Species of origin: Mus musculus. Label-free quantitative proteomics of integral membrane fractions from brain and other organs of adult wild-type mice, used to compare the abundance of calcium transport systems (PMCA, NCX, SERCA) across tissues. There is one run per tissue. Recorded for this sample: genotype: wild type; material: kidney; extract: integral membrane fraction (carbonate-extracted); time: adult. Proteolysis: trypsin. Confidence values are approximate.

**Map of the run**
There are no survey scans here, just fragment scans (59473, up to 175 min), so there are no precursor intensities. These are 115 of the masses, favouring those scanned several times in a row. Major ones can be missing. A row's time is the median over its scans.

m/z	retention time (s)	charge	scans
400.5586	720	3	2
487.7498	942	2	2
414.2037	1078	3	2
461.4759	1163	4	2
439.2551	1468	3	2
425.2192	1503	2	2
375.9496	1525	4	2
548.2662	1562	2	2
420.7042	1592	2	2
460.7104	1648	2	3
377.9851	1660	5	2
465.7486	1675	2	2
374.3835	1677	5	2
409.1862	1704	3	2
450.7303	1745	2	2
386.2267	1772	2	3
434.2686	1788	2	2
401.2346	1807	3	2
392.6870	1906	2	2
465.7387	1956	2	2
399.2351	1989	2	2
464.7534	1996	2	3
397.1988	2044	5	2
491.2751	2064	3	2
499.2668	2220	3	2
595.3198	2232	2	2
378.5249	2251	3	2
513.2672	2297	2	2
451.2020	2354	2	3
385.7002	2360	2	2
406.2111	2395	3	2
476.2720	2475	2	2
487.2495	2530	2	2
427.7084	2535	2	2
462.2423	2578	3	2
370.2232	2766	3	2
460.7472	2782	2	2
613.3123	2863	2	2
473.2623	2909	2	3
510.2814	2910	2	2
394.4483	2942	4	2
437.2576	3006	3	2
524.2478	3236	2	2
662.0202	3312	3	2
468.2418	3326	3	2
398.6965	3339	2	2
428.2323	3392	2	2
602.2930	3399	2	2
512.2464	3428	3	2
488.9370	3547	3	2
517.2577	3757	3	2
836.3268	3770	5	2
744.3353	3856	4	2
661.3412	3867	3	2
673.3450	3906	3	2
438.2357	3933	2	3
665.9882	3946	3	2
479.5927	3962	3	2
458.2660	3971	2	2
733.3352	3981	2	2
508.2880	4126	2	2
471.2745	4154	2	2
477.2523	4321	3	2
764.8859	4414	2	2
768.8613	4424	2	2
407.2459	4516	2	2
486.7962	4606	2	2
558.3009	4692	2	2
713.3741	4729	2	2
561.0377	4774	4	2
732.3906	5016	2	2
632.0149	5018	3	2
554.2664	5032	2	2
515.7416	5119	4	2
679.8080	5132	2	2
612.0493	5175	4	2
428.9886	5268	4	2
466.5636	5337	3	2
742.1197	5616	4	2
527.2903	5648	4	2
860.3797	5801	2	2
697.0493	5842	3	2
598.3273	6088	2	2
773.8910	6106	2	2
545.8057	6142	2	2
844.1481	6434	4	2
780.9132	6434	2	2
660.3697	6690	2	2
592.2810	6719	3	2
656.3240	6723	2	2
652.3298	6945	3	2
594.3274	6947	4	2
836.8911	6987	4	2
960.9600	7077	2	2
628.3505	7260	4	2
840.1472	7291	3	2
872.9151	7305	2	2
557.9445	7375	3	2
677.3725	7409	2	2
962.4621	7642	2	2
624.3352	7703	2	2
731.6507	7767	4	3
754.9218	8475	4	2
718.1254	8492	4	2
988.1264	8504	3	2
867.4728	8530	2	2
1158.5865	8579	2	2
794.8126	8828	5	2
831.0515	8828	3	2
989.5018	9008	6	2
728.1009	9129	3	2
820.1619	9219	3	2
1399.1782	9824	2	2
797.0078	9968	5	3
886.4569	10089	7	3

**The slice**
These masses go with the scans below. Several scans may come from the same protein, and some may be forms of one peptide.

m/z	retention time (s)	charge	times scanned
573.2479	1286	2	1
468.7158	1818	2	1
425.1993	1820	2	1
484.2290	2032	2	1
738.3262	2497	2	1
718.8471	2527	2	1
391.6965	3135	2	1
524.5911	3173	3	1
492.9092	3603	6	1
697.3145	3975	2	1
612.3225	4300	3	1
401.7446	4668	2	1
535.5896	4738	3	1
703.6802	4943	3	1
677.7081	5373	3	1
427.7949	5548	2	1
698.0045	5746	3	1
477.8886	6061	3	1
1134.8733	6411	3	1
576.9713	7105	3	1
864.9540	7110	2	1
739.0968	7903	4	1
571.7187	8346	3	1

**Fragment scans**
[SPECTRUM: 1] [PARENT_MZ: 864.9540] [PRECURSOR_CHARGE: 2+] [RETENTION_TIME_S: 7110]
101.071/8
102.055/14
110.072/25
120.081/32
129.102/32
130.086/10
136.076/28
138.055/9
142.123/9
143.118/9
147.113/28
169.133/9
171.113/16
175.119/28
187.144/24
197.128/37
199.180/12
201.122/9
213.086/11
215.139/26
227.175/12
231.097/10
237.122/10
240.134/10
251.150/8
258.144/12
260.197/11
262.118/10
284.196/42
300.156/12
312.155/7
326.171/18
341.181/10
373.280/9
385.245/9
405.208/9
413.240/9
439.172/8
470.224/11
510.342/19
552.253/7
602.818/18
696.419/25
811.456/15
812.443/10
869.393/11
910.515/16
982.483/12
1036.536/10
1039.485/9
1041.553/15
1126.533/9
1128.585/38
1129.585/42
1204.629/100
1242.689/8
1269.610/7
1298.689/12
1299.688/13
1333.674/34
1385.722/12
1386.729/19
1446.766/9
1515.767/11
Peptide candidates:
* LTESGLSMVDWHLIK [99%]
Source protein: Heme A synthase COX15 (Cox15, Q8BJ03)
Ions assigned: imm(E) = 102.055 | imm(H) = 110.072 | y_1-H2O = 129.102 | y_1-NH3 = 130.086 | y_1 = 147.113 | a_2 = 187.144 | b_2-H2O = 197.128 | b_2 = 215.139 | int. SGL-H2O = 240.134 | int. SGL = 258.144 | y_2 = 260.197 | b_3-H2O = 326.171 | y_3 = 373.280 | int. DWH = 439.172 | b_5-H2O = 470.224 | y_4 = 510.342 | int. DWHL = 552.253 | y_5 = 696.419 | y_7 = 910.515 | y_8 = 1041.553 | y_9 = 1128.585 | y_11 = 1298.689 | y_11 13C = 1299.688 | y_12 = 1385.722 | y_12 13C = 1386.729
Probably mixed in: GLLIEPAANSYLLAER/2 at m/z 865.48, with b_2 = 171.113 | y_1 = 175.119 | b_3 = 284.196 | y_9 = 1036.536 | b_11 = 1129.585 | y_11 = 1204.629 | y_12 = 1333.674 | y_13 = 1446.766

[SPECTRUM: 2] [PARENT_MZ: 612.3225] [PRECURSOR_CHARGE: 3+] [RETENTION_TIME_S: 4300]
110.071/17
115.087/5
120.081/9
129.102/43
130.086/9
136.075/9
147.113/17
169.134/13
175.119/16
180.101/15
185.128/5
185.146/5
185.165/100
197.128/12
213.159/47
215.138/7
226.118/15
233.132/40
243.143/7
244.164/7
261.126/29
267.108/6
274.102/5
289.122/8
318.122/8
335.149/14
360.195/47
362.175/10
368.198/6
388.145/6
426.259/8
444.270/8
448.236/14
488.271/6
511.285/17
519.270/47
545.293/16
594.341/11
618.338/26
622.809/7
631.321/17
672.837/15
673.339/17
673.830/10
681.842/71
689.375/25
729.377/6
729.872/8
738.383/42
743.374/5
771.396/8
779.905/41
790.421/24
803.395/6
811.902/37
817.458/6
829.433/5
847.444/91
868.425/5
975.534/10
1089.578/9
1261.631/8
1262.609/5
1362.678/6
Peptide candidates:
* VIM[+15.9949]ITGDNKGTAVAIC[+57.0215]R [99%]
Source protein: Sarcoplasmic/endoplasmic reticulum calcium ATPase 2 (Atp2a2, O55143)
Ions assigned: y_1 = 175.119 | int. AI = 185.128 | a_2 = 185.165 | int. IT-H2O = 197.128 | b_2 = 213.159 | int. IT = 215.138 | int. IM[+15.9949]-CO = 233.132 | int. NK = 243.143 | int. IM[+15.9949] = 261.126 | int. TGD = 274.102 | y_2-NH3 = 318.122 | y_2 = 335.149 | b_3 = 360.195 | int. M[+15.9949]IT = 362.175 | int. TGDN = 388.145 | y_3 = 448.236 | y_9^2 = 488.271 | y_4 = 519.270 | y_10^2 = 545.293 | y_5 = 618.338 | y_12-NH3^2 = 622.809 | y_12^2 = 631.321 | y_13-H2O^2 = 672.837 | y_13-H2O^2 13C = 673.339 | y_13^2 = 681.842 | y_6 = 689.375 | y_14-H2O^2 = 729.377 | y_14-NH3^2 = 729.872 | y_14^2 = 738.383 | y_15-CH4SO^2 = 779.905 | y_7 = 790.421 | y_15-NH3^2 = 803.395 | y_15^2 = 811.902 | y_8-H2O = 829.433 | y_8 = 847.444 | y_9 = 975.534 | y_10 = 1089.578 | y_12 = 1261.631 | y_13 = 1362.678

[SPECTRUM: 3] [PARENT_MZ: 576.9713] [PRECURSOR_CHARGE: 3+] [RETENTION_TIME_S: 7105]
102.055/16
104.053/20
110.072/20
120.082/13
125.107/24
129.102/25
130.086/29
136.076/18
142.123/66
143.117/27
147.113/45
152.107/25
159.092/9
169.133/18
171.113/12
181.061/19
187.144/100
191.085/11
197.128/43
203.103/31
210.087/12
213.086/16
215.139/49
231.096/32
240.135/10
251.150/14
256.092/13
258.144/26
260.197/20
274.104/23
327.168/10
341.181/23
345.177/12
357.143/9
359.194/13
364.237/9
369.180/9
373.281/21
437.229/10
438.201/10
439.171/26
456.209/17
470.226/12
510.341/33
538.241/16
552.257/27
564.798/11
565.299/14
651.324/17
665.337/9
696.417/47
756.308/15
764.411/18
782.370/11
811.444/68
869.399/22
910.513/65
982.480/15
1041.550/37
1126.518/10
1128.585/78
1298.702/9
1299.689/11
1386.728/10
Same neutral mass as scan 1, at another charge and at about the same time. The peaks in common include scan 1's y_2, y_3, y_4, y_5, y_7, y_8, y_9 and y_11.
Peptide candidates:
* LTESGLSMVDWHLIK [99%]
Source protein: Heme A synthase COX15 (Cox15, Q8BJ03)
Ions assigned: imm(E) = 102.055 | imm(M) = 104.053 | imm(H) = 110.072 | y_1-H2O = 129.102 | y_1-NH3 = 130.086 | int. GL-CO = 143.117 | y_1 = 147.113 | imm(W) = 159.092 | int. GL = 171.113 | y_3^2 = 187.144 | b_2-H2O = 197.128 | int. TE-CO = 203.103 | int. TE-H2O = 213.086 | b_2 = 215.139 | int. TE = 231.096 | int. SGL-H2O = 240.135 | int. HL = 251.150 | int. ESG-H2O = 256.092 | int. SGL = 258.144 | y_2 = 260.197 | int. ESG = 274.104 | int. SGLS = 345.177 | int. HLI = 364.237 | y_3 = 373.281 | int. WHL = 437.229 | int. DWH = 439.171 | b_5-H2O = 470.226 | y_4 = 510.341 | int. VDWH = 538.241 | int. DWHL = 552.257 | y_9^2 = 564.798 | y_9^2 13C = 565.299 | y_5 = 696.417 | y_6 = 811.444 | y_7 = 910.513 | y_8 = 1041.550 | y_9 = 1128.585 | y_11 = 1298.702

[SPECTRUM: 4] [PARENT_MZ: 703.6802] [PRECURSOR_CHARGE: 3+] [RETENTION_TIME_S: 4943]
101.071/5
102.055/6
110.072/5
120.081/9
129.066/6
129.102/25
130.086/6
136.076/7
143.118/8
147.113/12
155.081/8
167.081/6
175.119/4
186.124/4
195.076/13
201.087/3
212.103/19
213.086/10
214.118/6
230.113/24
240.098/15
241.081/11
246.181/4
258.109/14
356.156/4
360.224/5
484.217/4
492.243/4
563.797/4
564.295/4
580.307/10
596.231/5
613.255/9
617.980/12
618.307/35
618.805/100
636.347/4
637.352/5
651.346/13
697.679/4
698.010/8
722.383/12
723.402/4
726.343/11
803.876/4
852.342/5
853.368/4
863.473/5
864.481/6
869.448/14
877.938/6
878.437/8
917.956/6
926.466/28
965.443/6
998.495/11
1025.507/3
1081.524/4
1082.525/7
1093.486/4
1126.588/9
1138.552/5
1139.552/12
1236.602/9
Peptide candidates:
* QEPGSNQEIKEFAAGYNVK [99%]
Source protein: Phospholipid hydroperoxide glutathione peroxidase GPX4 (Gpx4, O70325)
Ions assigned: a_1 = 101.071 | imm(E) = 102.055 | imm(F) = 120.081 | int. AG = 129.066 | y_1-H2O = 129.102 | y_1-NH3 = 130.086 | imm(Y) = 136.076 | y_1 = 147.113 | int. PG = 155.081 | int. NV-CO = 186.124 | int. NV = 214.118 | a_2 = 230.113 | b_2-H2O = 240.098 | b_2-NH3 = 241.081 | y_2 = 246.181 | b_2 = 258.109 | int. PGSN = 356.156 | y_3 = 360.224 | int. PGSNQ = 484.217 | y_10^2 = 563.797 | y_10^2 13C = 564.295 | y_5 = 580.307 | b_6-NH3 = 596.231 | b_6 = 613.255 | y_17^3 = 617.980 | y_6 = 651.346 | precursor-H2O^3 = 697.679 | precursor-NH3^3 = 698.010 | y_7 = 722.383 | b_8-H2O = 852.342 | y_8 = 869.448 | y_16^2 = 877.938 | y_16^2 13C = 878.437 | y_17-NH3^2 = 917.956 | y_17^2 = 926.466 | y_9 = 998.495 | y_10 = 1126.588

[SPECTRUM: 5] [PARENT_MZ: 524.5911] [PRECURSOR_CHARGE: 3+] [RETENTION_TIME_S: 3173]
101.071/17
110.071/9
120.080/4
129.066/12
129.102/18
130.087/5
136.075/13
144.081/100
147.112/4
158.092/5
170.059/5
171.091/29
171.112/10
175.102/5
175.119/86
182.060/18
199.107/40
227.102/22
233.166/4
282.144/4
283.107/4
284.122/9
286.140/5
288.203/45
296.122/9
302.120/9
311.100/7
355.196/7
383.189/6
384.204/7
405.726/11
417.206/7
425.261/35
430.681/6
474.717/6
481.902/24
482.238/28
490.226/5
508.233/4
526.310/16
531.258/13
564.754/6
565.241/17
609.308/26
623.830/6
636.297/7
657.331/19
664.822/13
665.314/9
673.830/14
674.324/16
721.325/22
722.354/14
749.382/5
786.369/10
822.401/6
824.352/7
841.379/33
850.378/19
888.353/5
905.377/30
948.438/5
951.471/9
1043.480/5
Peptide candidates:
* GAPEGVIDRC[+47.9847]THIR [85%]
Source protein: Sarcoplasmic/endoplasmic reticulum calcium ATPase 2 (Atp2a2, O55143)
Ions assigned: a_2 = 101.071 | imm(H) = 110.071 | b_2 = 129.066 | y_1-NH3 = 158.092 | y_1 = 175.119 | int. PEG = 284.122 | int. EGV = 286.140 | y_2 = 288.203 | y_6^2 = 417.206 | y_3 = 425.261 | y_7^2 = 474.717 | y_12^3 = 481.902 | y_12^3 13C = 482.238 | y_4 = 526.310 | y_8^2 = 531.258 | b_11-H2O^2 = 565.241 | y_10^2 = 609.308 | y_11-H2O^2 = 664.822 | y_11-NH3^2 = 665.314 | y_11^2 = 673.830 | y_12^2 = 722.354 | y_7 = 948.438

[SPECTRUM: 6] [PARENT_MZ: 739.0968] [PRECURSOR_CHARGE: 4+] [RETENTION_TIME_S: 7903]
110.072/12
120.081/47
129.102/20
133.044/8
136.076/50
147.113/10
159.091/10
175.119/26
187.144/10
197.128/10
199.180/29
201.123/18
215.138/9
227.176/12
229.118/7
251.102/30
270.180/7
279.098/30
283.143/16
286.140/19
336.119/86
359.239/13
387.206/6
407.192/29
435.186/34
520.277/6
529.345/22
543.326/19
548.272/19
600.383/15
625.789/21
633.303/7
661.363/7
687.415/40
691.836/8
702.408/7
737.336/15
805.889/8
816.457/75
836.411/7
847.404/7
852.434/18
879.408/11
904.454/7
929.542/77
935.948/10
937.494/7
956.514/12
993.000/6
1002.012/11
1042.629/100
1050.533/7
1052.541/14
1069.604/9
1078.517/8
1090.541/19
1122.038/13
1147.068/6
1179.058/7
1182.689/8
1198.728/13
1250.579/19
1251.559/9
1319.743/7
Peptide candidates: unidentified
Part of the spectrum fits: DYGVLLESAGIALR/2 at m/z 738.91, with y_1 = 175.119 | b_2 = 279.098 | b_3 = 336.119 | y_3 = 359.239 | b_4 = 435.186 | y_5 = 529.345 | b_5 = 548.272 | y_6 = 600.383 | y_7 = 687.415 | y_8 = 816.457 | y_9 = 929.542 | y_10 = 1042.629

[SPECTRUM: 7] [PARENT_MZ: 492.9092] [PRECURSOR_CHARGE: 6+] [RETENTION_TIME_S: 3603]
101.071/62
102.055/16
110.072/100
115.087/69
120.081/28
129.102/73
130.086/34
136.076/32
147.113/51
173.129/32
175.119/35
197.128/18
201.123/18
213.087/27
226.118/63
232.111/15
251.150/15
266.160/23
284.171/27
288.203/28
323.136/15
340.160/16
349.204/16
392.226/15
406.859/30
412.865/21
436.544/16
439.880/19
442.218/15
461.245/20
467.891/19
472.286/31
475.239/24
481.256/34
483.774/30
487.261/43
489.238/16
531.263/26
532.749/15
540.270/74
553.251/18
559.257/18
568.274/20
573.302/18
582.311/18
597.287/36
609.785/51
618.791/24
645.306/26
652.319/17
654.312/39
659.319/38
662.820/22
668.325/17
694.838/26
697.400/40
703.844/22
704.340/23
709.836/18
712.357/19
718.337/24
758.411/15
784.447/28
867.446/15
Peptide candidates:
* VPGNFHVSTHSATAQPQNPDMTHTIHK [90%]
Source protein: Endoplasmic reticulum-Golgi intermediate compartment protein 1 (Ergic1, Q9DC16)
Ions assigned: imm(Q) = 101.071 | imm(H) = 110.072 | imm(F) = 120.081 | y_1-H2O = 129.102 | y_1-NH3 = 130.086 | y_1 = 147.113 | b_2 = 197.128 | y_2-H2O = 266.160 | y_2 = 284.171 | int. PQN = 340.160 | y_9-H2O^2 = 531.263 | y_9^2 = 540.270 | int. PGNFH = 553.251 | y_10^2 = 597.287 | b_6 = 652.319 | b_13-H2O^2 = 659.319 | b_13^2 = 668.325 | b_14-H2O^2 = 694.838 | b_14^2 = 703.844 | b_14^2 13C = 704.340 | y_12^2 = 709.836 | y_7 = 867.446

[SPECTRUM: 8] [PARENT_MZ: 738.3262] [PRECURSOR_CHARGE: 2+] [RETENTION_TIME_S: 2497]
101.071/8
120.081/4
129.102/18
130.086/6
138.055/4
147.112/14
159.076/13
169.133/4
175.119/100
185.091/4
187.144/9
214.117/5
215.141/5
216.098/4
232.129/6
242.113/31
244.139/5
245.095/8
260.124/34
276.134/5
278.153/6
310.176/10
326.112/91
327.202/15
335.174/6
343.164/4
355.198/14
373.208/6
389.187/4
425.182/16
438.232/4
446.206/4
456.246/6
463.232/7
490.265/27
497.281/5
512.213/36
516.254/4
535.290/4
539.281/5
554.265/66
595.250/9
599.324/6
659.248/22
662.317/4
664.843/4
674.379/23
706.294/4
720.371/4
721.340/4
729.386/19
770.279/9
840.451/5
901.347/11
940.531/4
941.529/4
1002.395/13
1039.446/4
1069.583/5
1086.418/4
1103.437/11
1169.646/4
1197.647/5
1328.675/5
Peptide candidates:
* TGTLTTNQM[+15.9949]SVC[+47.9847]R [90%]
Source protein: Sarcoplasmic/endoplasmic reticulum calcium ATPase 2 (Atp2a2, O55143) (or a close relative)
Ions assigned: imm(Q) = 101.071 | b_2 = 159.076 | y_1 = 175.119 | int. TL-CO = 187.144 | int. TL = 215.141 | int. TN = 216.098 | a_3 = 232.129 | b_3-H2O = 242.113 | b_3 = 260.124 | y_2 = 326.112 | b_4-H2O = 355.198 | b_4 = 373.208 | y_3 = 425.182 | b_5-H2O = 456.246 | y_4 = 512.213 | y_5-CH4SO = 595.250 | y_5 = 659.248 | y_6-NH3 = 770.279 | y_7 = 901.347 | y_8 = 1002.395 | y_9-CH4SO = 1039.446 | y_9-NH3 = 1086.418 | y_9 = 1103.437

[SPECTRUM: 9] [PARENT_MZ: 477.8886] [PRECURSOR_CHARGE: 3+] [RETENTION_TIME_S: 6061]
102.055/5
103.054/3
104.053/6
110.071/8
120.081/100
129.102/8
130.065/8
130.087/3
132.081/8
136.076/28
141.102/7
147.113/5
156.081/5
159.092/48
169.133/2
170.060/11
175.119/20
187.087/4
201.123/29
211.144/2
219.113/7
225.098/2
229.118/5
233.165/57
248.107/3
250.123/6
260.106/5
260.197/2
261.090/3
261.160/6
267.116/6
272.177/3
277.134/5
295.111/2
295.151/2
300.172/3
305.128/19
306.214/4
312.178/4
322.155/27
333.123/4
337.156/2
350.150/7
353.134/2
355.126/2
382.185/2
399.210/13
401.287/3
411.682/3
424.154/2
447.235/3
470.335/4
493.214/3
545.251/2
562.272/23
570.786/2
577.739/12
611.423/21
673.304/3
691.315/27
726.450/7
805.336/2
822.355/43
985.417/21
Peptide candidates:
* FIWYMEYSHR [99%]
Source protein: Heme A synthase COX15 (Cox15, Q8BJ03)
Ions assigned: imm(E) = 102.055 | imm(M) = 104.053 | imm(H) = 110.071 | imm(F) = 120.081 | imm(Y) = 136.076 | imm(W) = 159.092 | y_1 = 175.119 | int. SH = 225.098 | a_2 = 233.165 | int. ME = 261.090 | b_2 = 261.160 | int. YM-CO = 267.116 | int. IW-CO = 272.177 | int. YM = 295.111 | y_2-NH3 = 295.151 | int. IW = 300.172 | y_2 = 312.178 | int. WY-CO = 322.155 | y_5-H2O^2 = 337.156 | int. WY = 350.150 | y_3-NH3 = 382.185 | y_3 = 399.210 | y_6^2 = 411.682 | int. YME = 424.154 | b_3 = 447.235 | y_7^2 = 493.214 | y_4-NH3 = 545.251 | y_4 = 562.272 | y_8-NH3^2 = 577.739 | y_5-H2O = 673.304 | y_5 = 691.315 | y_6-NH3 = 805.336 | y_6 = 822.355 | y_7 = 985.417

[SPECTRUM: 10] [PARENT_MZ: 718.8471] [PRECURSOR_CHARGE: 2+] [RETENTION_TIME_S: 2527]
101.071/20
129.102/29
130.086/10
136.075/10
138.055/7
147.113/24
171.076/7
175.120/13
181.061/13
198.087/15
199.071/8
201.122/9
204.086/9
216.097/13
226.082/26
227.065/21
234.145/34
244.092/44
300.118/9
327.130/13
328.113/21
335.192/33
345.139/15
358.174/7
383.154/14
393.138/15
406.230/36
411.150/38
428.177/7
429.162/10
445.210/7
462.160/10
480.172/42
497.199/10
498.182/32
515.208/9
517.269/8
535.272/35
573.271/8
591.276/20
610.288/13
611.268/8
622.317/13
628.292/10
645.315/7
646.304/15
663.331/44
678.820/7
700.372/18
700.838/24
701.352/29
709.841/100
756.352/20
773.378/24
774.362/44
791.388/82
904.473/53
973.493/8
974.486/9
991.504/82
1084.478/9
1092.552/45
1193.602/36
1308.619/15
Peptide candidates:
* QDTTSIQQEATSK [99%]
Source protein: CMP-sialic acid transporter (Slc35a1, Q61420)
Ions assigned: a_1 = 101.071 | y_1-H2O = 129.102 | y_1-NH3 = 130.086 | y_1 = 147.113 | int. SI = 201.122 | a_2 = 216.097 | b_2-H2O = 226.082 | b_2-NH3 = 227.065 | y_2 = 234.145 | b_2 = 244.092 | b_3-H2O = 327.130 | b_3-NH3 = 328.113 | y_3 = 335.192 | b_3 = 345.139 | y_4 = 406.230 | b_4-H2O = 428.177 | b_4-NH3 = 429.162 | b_5-H2O = 515.208 | y_5 = 535.272 | b_6-H2O = 628.292 | y_6-H2O = 645.315 | b_6 = 646.304 | y_6 = 663.331 | precursor-H2O^2 = 709.841 | b_7-H2O = 756.352 | y_7-H2O = 773.378 | b_7 = 774.362 | y_7 = 791.388 | y_8 = 904.473 | y_9-H2O = 973.493 | y_9-NH3 = 974.486 | y_9 = 991.504 | y_10 = 1092.552 | y_11 = 1193.602 | y_12 = 1308.619

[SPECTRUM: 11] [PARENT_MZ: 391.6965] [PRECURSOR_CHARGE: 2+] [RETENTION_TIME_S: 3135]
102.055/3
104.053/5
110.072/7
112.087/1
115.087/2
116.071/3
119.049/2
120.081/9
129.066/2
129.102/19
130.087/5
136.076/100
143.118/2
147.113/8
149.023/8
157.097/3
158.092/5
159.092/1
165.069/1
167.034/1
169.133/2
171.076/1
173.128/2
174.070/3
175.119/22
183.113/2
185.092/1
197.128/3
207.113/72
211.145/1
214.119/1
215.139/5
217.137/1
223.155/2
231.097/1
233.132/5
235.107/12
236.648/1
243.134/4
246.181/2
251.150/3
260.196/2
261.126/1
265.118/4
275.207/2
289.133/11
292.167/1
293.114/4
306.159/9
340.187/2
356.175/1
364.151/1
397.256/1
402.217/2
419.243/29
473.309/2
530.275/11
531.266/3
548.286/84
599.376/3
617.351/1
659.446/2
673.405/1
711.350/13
Peptide candidates:
* AYQAAMK [65%]
Source protein: Cyclin-T1 (Ccnt1, Q9QWV9), if the peptide is right
Ions assigned: imm(M) = 104.053 | y_1-H2O = 129.102 | y_1-NH3 = 130.087 | imm(Y) = 136.076 | y_1 = 147.113 | a_2 = 207.113 | b_2 = 235.107 | y_2-NH3 = 261.126 | y_6^2 = 356.175 | y_4-H2O = 402.217 | y_5 = 548.286 | y_6 = 711.350

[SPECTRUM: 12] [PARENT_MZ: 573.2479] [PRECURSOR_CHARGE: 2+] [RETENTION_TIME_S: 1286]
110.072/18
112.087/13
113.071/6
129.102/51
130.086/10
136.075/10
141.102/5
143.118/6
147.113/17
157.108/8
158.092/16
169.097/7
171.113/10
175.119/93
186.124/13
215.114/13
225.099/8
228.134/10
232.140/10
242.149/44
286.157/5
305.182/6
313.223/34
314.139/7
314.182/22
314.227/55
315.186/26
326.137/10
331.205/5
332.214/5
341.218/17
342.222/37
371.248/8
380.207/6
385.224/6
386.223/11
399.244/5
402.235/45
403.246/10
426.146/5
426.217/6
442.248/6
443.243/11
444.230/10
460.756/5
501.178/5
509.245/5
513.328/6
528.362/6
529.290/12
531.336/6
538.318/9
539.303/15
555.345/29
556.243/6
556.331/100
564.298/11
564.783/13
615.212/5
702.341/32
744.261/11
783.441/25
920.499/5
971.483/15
Peptide candidates:
* C[+39.9949]DGKGNEPGTK [40%]
Source protein: DnaJ homolog subfamily A member 3, mitochondrial (Dnaja3, Q99M87), if the peptide is right
Ions assigned: y_1-H2O = 129.102 | y_1-NH3 = 130.086 | y_1 = 147.113 | y_3 = 305.182 | y_4 = 402.235 | b_4-H2O = 426.146 | y_9^2 = 444.230 | b_5 = 501.178 | b_6 = 615.212 | y_7 = 702.341 | b_7 = 744.261

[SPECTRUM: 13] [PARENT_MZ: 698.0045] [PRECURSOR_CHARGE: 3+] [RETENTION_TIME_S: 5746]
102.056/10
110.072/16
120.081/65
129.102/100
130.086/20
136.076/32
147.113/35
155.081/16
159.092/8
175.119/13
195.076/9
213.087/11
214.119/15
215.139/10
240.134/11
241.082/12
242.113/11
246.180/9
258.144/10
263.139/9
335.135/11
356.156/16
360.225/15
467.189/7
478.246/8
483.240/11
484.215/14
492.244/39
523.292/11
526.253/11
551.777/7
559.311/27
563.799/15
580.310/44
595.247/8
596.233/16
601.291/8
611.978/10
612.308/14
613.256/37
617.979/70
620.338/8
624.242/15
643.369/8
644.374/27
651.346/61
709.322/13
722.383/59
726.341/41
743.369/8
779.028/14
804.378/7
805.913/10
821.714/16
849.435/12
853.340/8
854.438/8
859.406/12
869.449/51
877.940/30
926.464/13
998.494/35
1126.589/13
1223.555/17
Against scan 4, the neutral mass is about 17.03 Da lighter. Shared peaks include that scan's y_7, y_8, y_9, y_10, y_10^2, y_16^2, y_17^2 and y_17^3. Shifted by that mass: scan 4's b_2 to 241.082, b_6 to 596.233.
Peptide candidates:
* [-17.0265]-QEPGSNQEIKEFAAGYNVK [99%]
Source protein: Phospholipid hydroperoxide glutathione peroxidase GPX4 (Gpx4, O70325)
Ions assigned: imm(E) = 102.056 | imm(F) = 120.081 | y_1-H2O = 129.102 | y_1-NH3 = 130.086 | imm(Y) = 136.076 | y_1 = 147.113 | int. PG = 155.081 | a_2 = 213.087 | int. NV = 214.119 | int. KE-H2O = 240.134 | b_2 = 241.082 | int. PGS = 242.113 | y_2 = 246.180 | int. KE = 258.144 | int. GYN = 335.135 | int. PGSN = 356.156 | y_3 = 360.225 | int. PGSNQ = 484.215 | y_4 = 523.292 | y_10^2 = 563.799 | y_5 = 580.310 | b_6 = 596.233 | int. PGSNQE = 613.256 | y_17^3 = 617.979 | y_11^2 = 620.338 | y_6 = 651.346 | y_7 = 722.383 | y_14^2 = 805.913 | y_15^2 = 849.435 | b_8 = 853.340 | y_8 = 869.449 | y_16^2 = 877.940 | y_17^2 = 926.464 | y_9 = 998.494 | y_10 = 1126.589 | b_11 = 1223.555

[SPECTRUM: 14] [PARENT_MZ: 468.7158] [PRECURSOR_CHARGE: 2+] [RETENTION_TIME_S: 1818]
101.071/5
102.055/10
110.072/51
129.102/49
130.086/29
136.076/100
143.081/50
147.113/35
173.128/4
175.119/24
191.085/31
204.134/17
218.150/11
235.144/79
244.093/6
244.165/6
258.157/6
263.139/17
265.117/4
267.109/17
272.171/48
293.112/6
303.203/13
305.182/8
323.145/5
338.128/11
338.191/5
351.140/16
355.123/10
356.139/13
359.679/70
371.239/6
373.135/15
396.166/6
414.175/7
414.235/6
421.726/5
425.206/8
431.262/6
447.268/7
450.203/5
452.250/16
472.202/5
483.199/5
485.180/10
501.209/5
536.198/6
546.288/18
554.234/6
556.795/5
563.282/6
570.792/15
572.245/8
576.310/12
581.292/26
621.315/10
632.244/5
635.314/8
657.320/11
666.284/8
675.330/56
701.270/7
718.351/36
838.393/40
Peptide candidates:
* SMHEFSAK [99%]
Source protein: Phospholipid hydroperoxide glutathione peroxidase GPX4 (Gpx4, O70325)
Ions assigned: imm(E) = 102.055 | imm(H) = 110.072 | y_1-H2O = 129.102 | y_1-NH3 = 130.086 | y_1 = 147.113 | a_2 = 191.085 | y_2 = 218.150 | y_3 = 305.182 | b_3-H2O = 338.128 | b_6-H2O^2 = 351.140 | b_3 = 356.139 | y_6^2 = 359.679 | int. HEF-H2O = 396.166 | int. HEF = 414.175 | y_4 = 452.250 | b_4 = 485.180 | int. HEFS = 501.209 | y_5-H2O = 563.282 | y_5 = 581.292 | b_5 = 632.244 | b_6-H2O = 701.270 | y_6 = 718.351

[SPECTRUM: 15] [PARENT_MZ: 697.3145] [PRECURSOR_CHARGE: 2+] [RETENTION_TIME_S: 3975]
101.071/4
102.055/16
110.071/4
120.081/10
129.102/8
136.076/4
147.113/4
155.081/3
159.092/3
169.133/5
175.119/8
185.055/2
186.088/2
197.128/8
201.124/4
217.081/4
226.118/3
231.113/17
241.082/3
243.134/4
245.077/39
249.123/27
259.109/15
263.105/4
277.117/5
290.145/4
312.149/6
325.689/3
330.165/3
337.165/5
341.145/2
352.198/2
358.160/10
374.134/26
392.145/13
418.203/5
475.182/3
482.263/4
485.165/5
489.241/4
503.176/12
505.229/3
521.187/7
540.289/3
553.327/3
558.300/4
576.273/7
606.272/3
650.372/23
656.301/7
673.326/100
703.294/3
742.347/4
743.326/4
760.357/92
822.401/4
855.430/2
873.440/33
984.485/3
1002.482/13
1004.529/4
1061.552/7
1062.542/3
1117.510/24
Peptide candidates:
* EFDELSPSAQRD [99%]
Source protein: Sarcoplasmic/endoplasmic reticulum calcium ATPase 2 (Atp2a2, O55143)
Ions assigned: imm(Q) = 101.071 | a_1 = 102.055 | imm(F) = 120.081 | int. LS = 201.124 | int. DE-CO = 217.081 | int. EL = 243.134 | int. DE = 245.077 | a_2 = 249.123 | b_2-H2O = 259.109 | b_2 = 277.117 | y_2 = 290.145 | int. ELS = 330.165 | y_6^2 = 337.165 | int. DEL = 358.160 | b_3-H2O = 374.134 | b_3 = 392.145 | y_3 = 418.203 | y_4 = 489.241 | b_4-H2O = 503.176 | int. FDEL = 505.229 | b_4 = 521.187 | int. PSAQR = 540.289 | y_5 = 576.273 | y_6-NH3 = 656.301 | y_6 = 673.326 | b_6-H2O = 703.294 | y_7-H2O = 742.347 | y_7-NH3 = 743.326 | y_7 = 760.357 | y_8-H2O = 855.430 | y_8 = 873.440 | y_9 = 1002.482 | y_10 = 1117.510

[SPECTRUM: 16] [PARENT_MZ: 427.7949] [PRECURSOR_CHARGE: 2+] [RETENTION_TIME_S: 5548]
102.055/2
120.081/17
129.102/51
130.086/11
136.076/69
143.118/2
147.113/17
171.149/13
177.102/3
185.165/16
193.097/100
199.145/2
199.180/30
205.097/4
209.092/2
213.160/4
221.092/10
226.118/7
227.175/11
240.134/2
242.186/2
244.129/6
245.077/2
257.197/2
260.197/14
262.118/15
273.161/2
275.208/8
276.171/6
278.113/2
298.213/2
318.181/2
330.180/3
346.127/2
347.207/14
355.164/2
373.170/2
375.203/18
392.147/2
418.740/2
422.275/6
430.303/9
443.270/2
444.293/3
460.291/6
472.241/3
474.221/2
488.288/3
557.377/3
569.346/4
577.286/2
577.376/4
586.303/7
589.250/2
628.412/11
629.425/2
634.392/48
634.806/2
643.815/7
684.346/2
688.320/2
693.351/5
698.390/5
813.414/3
Peptide candidates:
* LLAIIVGR [90%]
Source protein: Metalloendopeptidase OMA1, mitochondrial (Oma1, Q9D8H7)
Ions assigned: a_2 = 199.180 | b_2 = 227.175 | b_3 = 298.213 | y_4 = 444.293 | y_5 = 557.377 | y_6 = 628.412
Probably mixed in: LLVVDKETDEFFKK/4 at m/z 428.49, with y_1 = 147.113 | y_2 = 275.208 | y_3 = 422.275 | y_4 = 569.346 | y_5 = 698.390 | y_6 = 813.414

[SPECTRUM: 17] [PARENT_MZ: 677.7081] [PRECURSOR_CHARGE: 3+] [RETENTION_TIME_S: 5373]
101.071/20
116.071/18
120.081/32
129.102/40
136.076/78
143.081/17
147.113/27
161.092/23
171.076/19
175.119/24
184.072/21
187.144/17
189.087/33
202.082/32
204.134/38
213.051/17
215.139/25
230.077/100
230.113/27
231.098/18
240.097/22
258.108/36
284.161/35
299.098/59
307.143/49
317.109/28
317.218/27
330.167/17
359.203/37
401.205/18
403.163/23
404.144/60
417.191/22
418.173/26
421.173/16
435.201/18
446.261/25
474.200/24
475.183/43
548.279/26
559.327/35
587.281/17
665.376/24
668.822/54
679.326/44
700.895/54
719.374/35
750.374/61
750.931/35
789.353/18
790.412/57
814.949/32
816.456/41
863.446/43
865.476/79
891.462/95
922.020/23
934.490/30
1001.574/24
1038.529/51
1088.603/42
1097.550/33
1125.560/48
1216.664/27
Peptide candidates:
* STITEVALQSGKGTVSLPSR [99%]
Source protein: Heme A synthase COX15 (Cox15, Q8BJ03)
Ions assigned: imm(Q) = 101.071 | a_2 = 161.092 | b_2-H2O = 171.076 | y_1 = 175.119 | b_2 = 189.087 | b_3-H2O = 284.161 | int. TEV = 330.167 | y_3 = 359.203 | int. TEVA = 401.205 | y_13^2 = 665.376 | y_14^2 = 700.895 | y_16^2 = 814.949 | y_8 = 816.456 | y_17^2 = 865.476 | y_18^2 = 922.020 | y_10 = 1001.574 | y_11 = 1088.603 | y_12 = 1216.664

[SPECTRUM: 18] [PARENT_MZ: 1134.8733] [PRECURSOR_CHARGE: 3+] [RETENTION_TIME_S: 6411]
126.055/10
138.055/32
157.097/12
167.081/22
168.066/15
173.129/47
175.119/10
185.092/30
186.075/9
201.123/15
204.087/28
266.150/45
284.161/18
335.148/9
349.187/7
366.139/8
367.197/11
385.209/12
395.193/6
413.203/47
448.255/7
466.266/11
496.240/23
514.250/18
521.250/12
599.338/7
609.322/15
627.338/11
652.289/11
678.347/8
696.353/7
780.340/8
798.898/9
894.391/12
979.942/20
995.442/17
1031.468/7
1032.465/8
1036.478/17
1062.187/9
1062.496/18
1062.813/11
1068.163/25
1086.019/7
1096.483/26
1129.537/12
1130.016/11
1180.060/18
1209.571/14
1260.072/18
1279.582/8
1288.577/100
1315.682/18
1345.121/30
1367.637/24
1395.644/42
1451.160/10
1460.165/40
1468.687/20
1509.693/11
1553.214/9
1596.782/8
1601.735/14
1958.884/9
Peptide candidates:
* SLPSVETLGC[+57.0215]TSVIC[+57.0215]SDKTGTLTTNQMSVC[+57.0215]R [99%]
Source protein: Sarcoplasmic/endoplasmic reticulum calcium ATPase 2 (Atp2a2, O55143) (or a close relative)
Ions assigned: int. PS-CO = 157.097 | int. PS-H2O = 167.081 | a_2 = 173.129 | y_1 = 175.119 | int. PS = 185.092 | b_2 = 201.123 | int. PSV-H2O = 266.150 | int. PSV = 284.161 | y_2 = 335.148 | b_4-H2O = 367.197 | b_4 = 385.209 | int. PSVE = 413.203 | b_5-H2O = 466.266 | int. PSVET = 514.250 | y_4 = 521.250 | int. PSVETL = 627.338 | y_5 = 652.289 | b_7-H2O = 696.353 | y_6 = 780.340 | y_14^2 = 798.898 | y_7 = 894.391 | y_17^2 = 979.942 | y_8 = 995.442 | y_18^2 = 1036.478 | y_29^3 = 1068.163 | y_19^2 = 1086.019 | y_9 = 1096.483 | y_20^2 = 1129.537 | y_21^2 = 1180.060 | y_10 = 1209.571 | y_22^2 = 1260.072 | y_23-H2O^2 = 1279.582 | y_23^2 = 1288.577 | y_24^2 = 1345.121 | y_12 = 1367.637 | y_25^2 = 1395.644 | y_26-H2O^2 = 1451.160 | y_26^2 = 1460.165 | y_13 = 1468.687 | y_27^2 = 1509.693 | y_28^2 = 1553.214 | y_14 = 1596.782 | y_29^2 = 1601.735 | y_17 = 1958.884

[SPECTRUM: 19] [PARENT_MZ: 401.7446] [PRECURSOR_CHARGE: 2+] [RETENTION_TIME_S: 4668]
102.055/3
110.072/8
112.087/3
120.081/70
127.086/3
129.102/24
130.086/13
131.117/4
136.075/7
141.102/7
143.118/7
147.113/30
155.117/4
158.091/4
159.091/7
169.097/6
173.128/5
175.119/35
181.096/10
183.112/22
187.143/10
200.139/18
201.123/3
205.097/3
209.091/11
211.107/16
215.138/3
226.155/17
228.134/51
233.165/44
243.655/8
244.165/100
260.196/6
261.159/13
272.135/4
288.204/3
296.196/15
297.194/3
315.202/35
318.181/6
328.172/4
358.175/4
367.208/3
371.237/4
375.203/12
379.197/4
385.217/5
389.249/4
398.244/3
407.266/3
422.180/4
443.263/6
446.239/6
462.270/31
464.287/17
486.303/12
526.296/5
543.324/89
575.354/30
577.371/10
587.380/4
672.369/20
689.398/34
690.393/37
Peptide candidates:
* LNIFAPK [99%]
Source protein: Solute carrier family 35 member E3 (Slc35e3, Q6PGC7)
Ions assigned: imm(F) = 120.081 | y_1-H2O = 129.102 | y_1-NH3 = 130.086 | int. AP-CO = 141.102 | y_1 = 147.113 | int. AP = 169.097 | a_2 = 200.139 | b_2-NH3 = 211.107 | y_2-H2O = 226.155 | b_2 = 228.134 | y_2 = 244.165 | y_3 = 315.202 | int. NIF = 375.203 | int. NIFA = 446.239 | y_4 = 462.270 | y_5 = 575.354 | y_6-NH3 = 672.369 | y_6 = 689.398
Probably mixed in: LFGPLTR/2 at m/z 402.24, with y_1 = 175.119 | b_2 = 261.159 | b_3 = 318.181 | y_3 = 389.249 | y_4 = 486.303 | y_5 = 543.324 | y_6 = 690.393

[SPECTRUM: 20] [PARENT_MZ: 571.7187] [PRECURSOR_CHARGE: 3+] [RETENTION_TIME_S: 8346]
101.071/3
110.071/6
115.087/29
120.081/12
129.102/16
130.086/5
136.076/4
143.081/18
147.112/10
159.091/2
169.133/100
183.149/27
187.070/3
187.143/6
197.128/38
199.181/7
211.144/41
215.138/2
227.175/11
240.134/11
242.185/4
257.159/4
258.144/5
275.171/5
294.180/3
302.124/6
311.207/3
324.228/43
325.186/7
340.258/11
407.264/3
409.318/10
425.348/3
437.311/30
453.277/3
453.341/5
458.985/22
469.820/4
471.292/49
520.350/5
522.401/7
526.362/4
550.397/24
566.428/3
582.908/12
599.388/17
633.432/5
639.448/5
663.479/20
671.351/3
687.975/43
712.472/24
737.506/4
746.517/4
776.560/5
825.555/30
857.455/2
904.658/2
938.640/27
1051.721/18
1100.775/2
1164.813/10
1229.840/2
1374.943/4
Peptide candidates:
* AAPVPLLLLILKPVQK [99%]
Source protein: Metalloendopeptidase OMA1, mitochondrial (Oma1, Q9D8H7)
Ions assigned: imm(Q) = 101.071 | a_2 = 115.087 | y_1-H2O = 129.102 | y_1-NH3 = 130.086 | b_2 = 143.081 | y_1 = 147.112 | b_3 = 240.134 | y_2-H2O = 257.159 | y_2-NH3 = 258.144 | y_2 = 275.171 | int. PVP = 294.180 | int. PLL = 324.228 | int. PVQ = 325.186 | int. LLL = 340.258 | int. PVPL = 407.264 | int. PLLL = 437.311 | int. LLLL = 453.341 | y_8^2 = 469.820 | y_4 = 471.292 | int. PVPLL = 520.350 | y_9^2 = 526.362 | int. PLLLL = 550.397 | y_10^2 = 582.908 | y_5 = 599.388 | int. PVPLLL = 633.432 | y_11^2 = 639.448 | int. PLLLLI = 663.479 | y_12^2 = 687.975 | y_6 = 712.472 | y_13^2 = 737.506 | y_7 = 825.555 | y_8 = 938.640 | y_9 = 1051.721 | y_10 = 1164.813 | y_12 = 1374.943

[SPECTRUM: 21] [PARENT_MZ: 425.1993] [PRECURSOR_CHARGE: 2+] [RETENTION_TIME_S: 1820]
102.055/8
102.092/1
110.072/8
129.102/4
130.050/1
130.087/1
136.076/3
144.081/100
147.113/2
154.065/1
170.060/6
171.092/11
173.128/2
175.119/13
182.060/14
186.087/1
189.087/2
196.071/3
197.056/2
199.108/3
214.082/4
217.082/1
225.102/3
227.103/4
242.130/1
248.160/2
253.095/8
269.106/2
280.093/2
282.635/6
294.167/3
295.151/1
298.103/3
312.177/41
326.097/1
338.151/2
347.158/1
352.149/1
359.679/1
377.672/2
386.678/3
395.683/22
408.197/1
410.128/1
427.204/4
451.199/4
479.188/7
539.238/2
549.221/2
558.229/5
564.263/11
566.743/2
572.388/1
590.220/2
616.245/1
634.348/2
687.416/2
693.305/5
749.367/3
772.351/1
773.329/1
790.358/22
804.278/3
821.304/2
Relative to scan 14, this peptide measures about 87.03 Da lighter. Recurring here: that scan's y_1 and y_6^2. Shifted by that mass: scan 14's b_3 to 269.106 (b_2 here).
Peptide candidates:
* MHEFSAK [85%]
Source protein: Phospholipid hydroperoxide glutathione peroxidase GPX4 (Gpx4, O70325)
Ions assigned: imm(E) = 102.055 | imm(H) = 110.072 | y_1-H2O = 129.102 | y_1-NH3 = 130.087 | y_1 = 147.113 | b_2 = 269.106 | y_5-NH3^2 = 282.635 | b_6^2 = 352.149 | y_6^2 = 359.679 | y_5-NH3 = 564.263

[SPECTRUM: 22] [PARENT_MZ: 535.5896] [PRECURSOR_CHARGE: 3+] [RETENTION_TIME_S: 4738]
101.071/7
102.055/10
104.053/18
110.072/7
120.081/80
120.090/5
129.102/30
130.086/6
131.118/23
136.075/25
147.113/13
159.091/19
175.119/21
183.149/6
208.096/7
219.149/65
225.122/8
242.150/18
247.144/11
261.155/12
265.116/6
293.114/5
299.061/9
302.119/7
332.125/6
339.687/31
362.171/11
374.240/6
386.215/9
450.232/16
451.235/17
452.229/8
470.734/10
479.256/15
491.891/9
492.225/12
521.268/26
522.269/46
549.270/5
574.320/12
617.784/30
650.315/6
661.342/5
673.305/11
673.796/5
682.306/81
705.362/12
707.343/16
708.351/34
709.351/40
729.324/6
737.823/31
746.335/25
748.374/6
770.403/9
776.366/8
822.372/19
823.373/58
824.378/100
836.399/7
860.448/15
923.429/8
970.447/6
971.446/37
Peptide candidates:
* LQEYMFDRPYSR [99%]
Source protein: Metalloendopeptidase OMA1, mitochondrial (Oma1, Q9D8H7)
Ions assigned: imm(Q) = 101.071 | imm(E) = 102.055 | imm(M) = 104.053 | imm(F) = 120.081 | imm(Y) = 136.075 | y_1 = 175.119 | b_2-NH3 = 225.122 | b_2 = 242.150 | y_5^2 = 339.687 | y_7^2 = 470.734 | y_4 = 522.269 | y_9^2 = 617.784 | y_5-NH3 = 661.342 | y_10-H2O^2 = 673.305 | y_10-NH3^2 = 673.796 | y_10^2 = 682.306 | y_11-NH3^2 = 737.823 | y_11^2 = 746.335 | y_6-NH3 = 776.366 | y_7-NH3 = 923.429
Probably mixed in: KLPSQSEMMAEINK/3 at m/z 535.94, with y_1 = 147.113 | y_2 = 261.155 | y_3 = 374.240 | y_5 = 574.320 | y_6 = 705.362 | b_7 = 770.403 | y_7 = 836.399

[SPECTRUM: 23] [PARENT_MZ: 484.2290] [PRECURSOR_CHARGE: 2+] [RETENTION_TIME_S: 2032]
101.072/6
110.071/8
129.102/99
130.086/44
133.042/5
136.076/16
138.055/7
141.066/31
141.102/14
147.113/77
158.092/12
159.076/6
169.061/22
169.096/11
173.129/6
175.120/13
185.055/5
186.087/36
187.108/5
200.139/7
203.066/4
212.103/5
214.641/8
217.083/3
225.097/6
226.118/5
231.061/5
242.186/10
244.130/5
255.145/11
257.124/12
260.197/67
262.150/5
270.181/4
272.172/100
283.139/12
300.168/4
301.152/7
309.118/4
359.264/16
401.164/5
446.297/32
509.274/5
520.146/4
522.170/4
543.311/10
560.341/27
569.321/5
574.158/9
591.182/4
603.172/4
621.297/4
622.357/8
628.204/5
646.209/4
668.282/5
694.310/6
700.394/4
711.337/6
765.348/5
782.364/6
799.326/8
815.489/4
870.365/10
Peptide candidates:
* ANAC[+47.9847]NSVIK [90%]
Source protein: Sarcoplasmic/endoplasmic reticulum calcium ATPase 2 (Atp2a2, O55143)
Ions assigned: y_1-H2O = 129.102 | y_1-NH3 = 130.086 | y_1 = 147.113 | a_2 = 158.092 | b_2-NH3 = 169.061 | int. SV-H2O = 169.096 | b_2 = 186.087 | int. SV = 187.108 | y_2-H2O = 242.186 | b_3 = 257.124 | y_2 = 260.197 | int. NSV-H2O = 283.139 | int. NSV = 301.152 | y_3 = 359.264 | y_4 = 446.297 | y_5-NH3 = 543.311 | y_5 = 560.341 | b_6-H2O = 591.182 | y_6-NH3 = 694.310 | y_6 = 711.337 | y_7-NH3 = 765.348 | y_7 = 782.364

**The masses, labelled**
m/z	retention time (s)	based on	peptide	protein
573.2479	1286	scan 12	C[+39.9949]DGKGNEPGTK (only a guess)	Dnaja3, if the peptide is right
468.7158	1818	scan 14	SMHEFSAK	Gpx4
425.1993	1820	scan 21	MHEFSAK	Gpx4
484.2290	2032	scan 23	ANAC[+47.9847]NSVIK	Atp2a2
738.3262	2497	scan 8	TGTLTTNQM[+15.9949]SVC[+47.9847]R	Atp2a2 (or a close relative)
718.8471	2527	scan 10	QDTTSIQQEATSK	Slc35a1
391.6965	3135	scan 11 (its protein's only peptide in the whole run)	AYQAAMK (uncertain)	Ccnt1, if the peptide is right (rests on one peptide)
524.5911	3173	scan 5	GAPEGVIDRC[+47.9847]THIR	Atp2a2
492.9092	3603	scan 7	VPGNFHVSTHSATAQPQNPDMTHTIHK	Ergic1
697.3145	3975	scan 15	EFDELSPSAQRD	Atp2a2
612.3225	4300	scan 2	VIM[+15.9949]ITGDNKGTAVAIC[+57.0215]R	Atp2a2
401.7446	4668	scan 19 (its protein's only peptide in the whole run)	LNIFAPK	Slc35e3 (rests on one peptide)
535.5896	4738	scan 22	LQEYMFDRPYSR	Oma1
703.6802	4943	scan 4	QEPGSNQEIKEFAAGYNVK	Gpx4
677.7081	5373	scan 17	STITEVALQSGKGTVSLPSR	Cox15
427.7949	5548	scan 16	LLAIIVGR	Oma1
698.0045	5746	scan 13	[-17.0265]-QEPGSNQEIKEFAAGYNVK	Gpx4
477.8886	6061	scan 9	FIWYMEYSHR	Cox15
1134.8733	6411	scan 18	SLPSVETLGC[+57.0215]TSVIC[+57.0215]SDKTGTLTTNQMSVC[+57.0215]R	Atp2a2 (or a close relative)
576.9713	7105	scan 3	LTESGLSMVDWHLIK	Cox15
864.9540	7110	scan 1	LTESGLSMVDWHLIK	Cox15
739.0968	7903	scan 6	unknown	-
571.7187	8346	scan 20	AAPVPLLLLILKPVQK	Oma1

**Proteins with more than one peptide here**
- Scans 1, 3, 9 and 17: 3 peptides of Heme A synthase COX15 (Cox15, Q8BJ03). These scans cover residues 47-66, 95-109 and 147-156 of its 413 residues.
- Scans 2, 5, 8, 15, 18 and 23: 6 peptides of Sarcoplasmic/endoplasmic reticulum calcium ATPase 2 (Atp2a2, O55143). These scans cover residues 335-365, 468-476, 515-528, 620-636 and 656-667 of its 1044 residues. 2 of the peptides could also come from a close relative.
- Scans 4, 13, 14 and 21: 3 peptides of Phospholipid hydroperoxide glutathione peroxidase GPX4 (Gpx4, O70325). These scans cover residues 40-47 and 108-126 of its 197 residues.
- Scans 16, 20 and 22: 3 peptides of Metalloendopeptidase OMA1, mitochondrial (Oma1, Q9D8H7). These scans cover residues 140-163 and 374-385 of its 521 residues.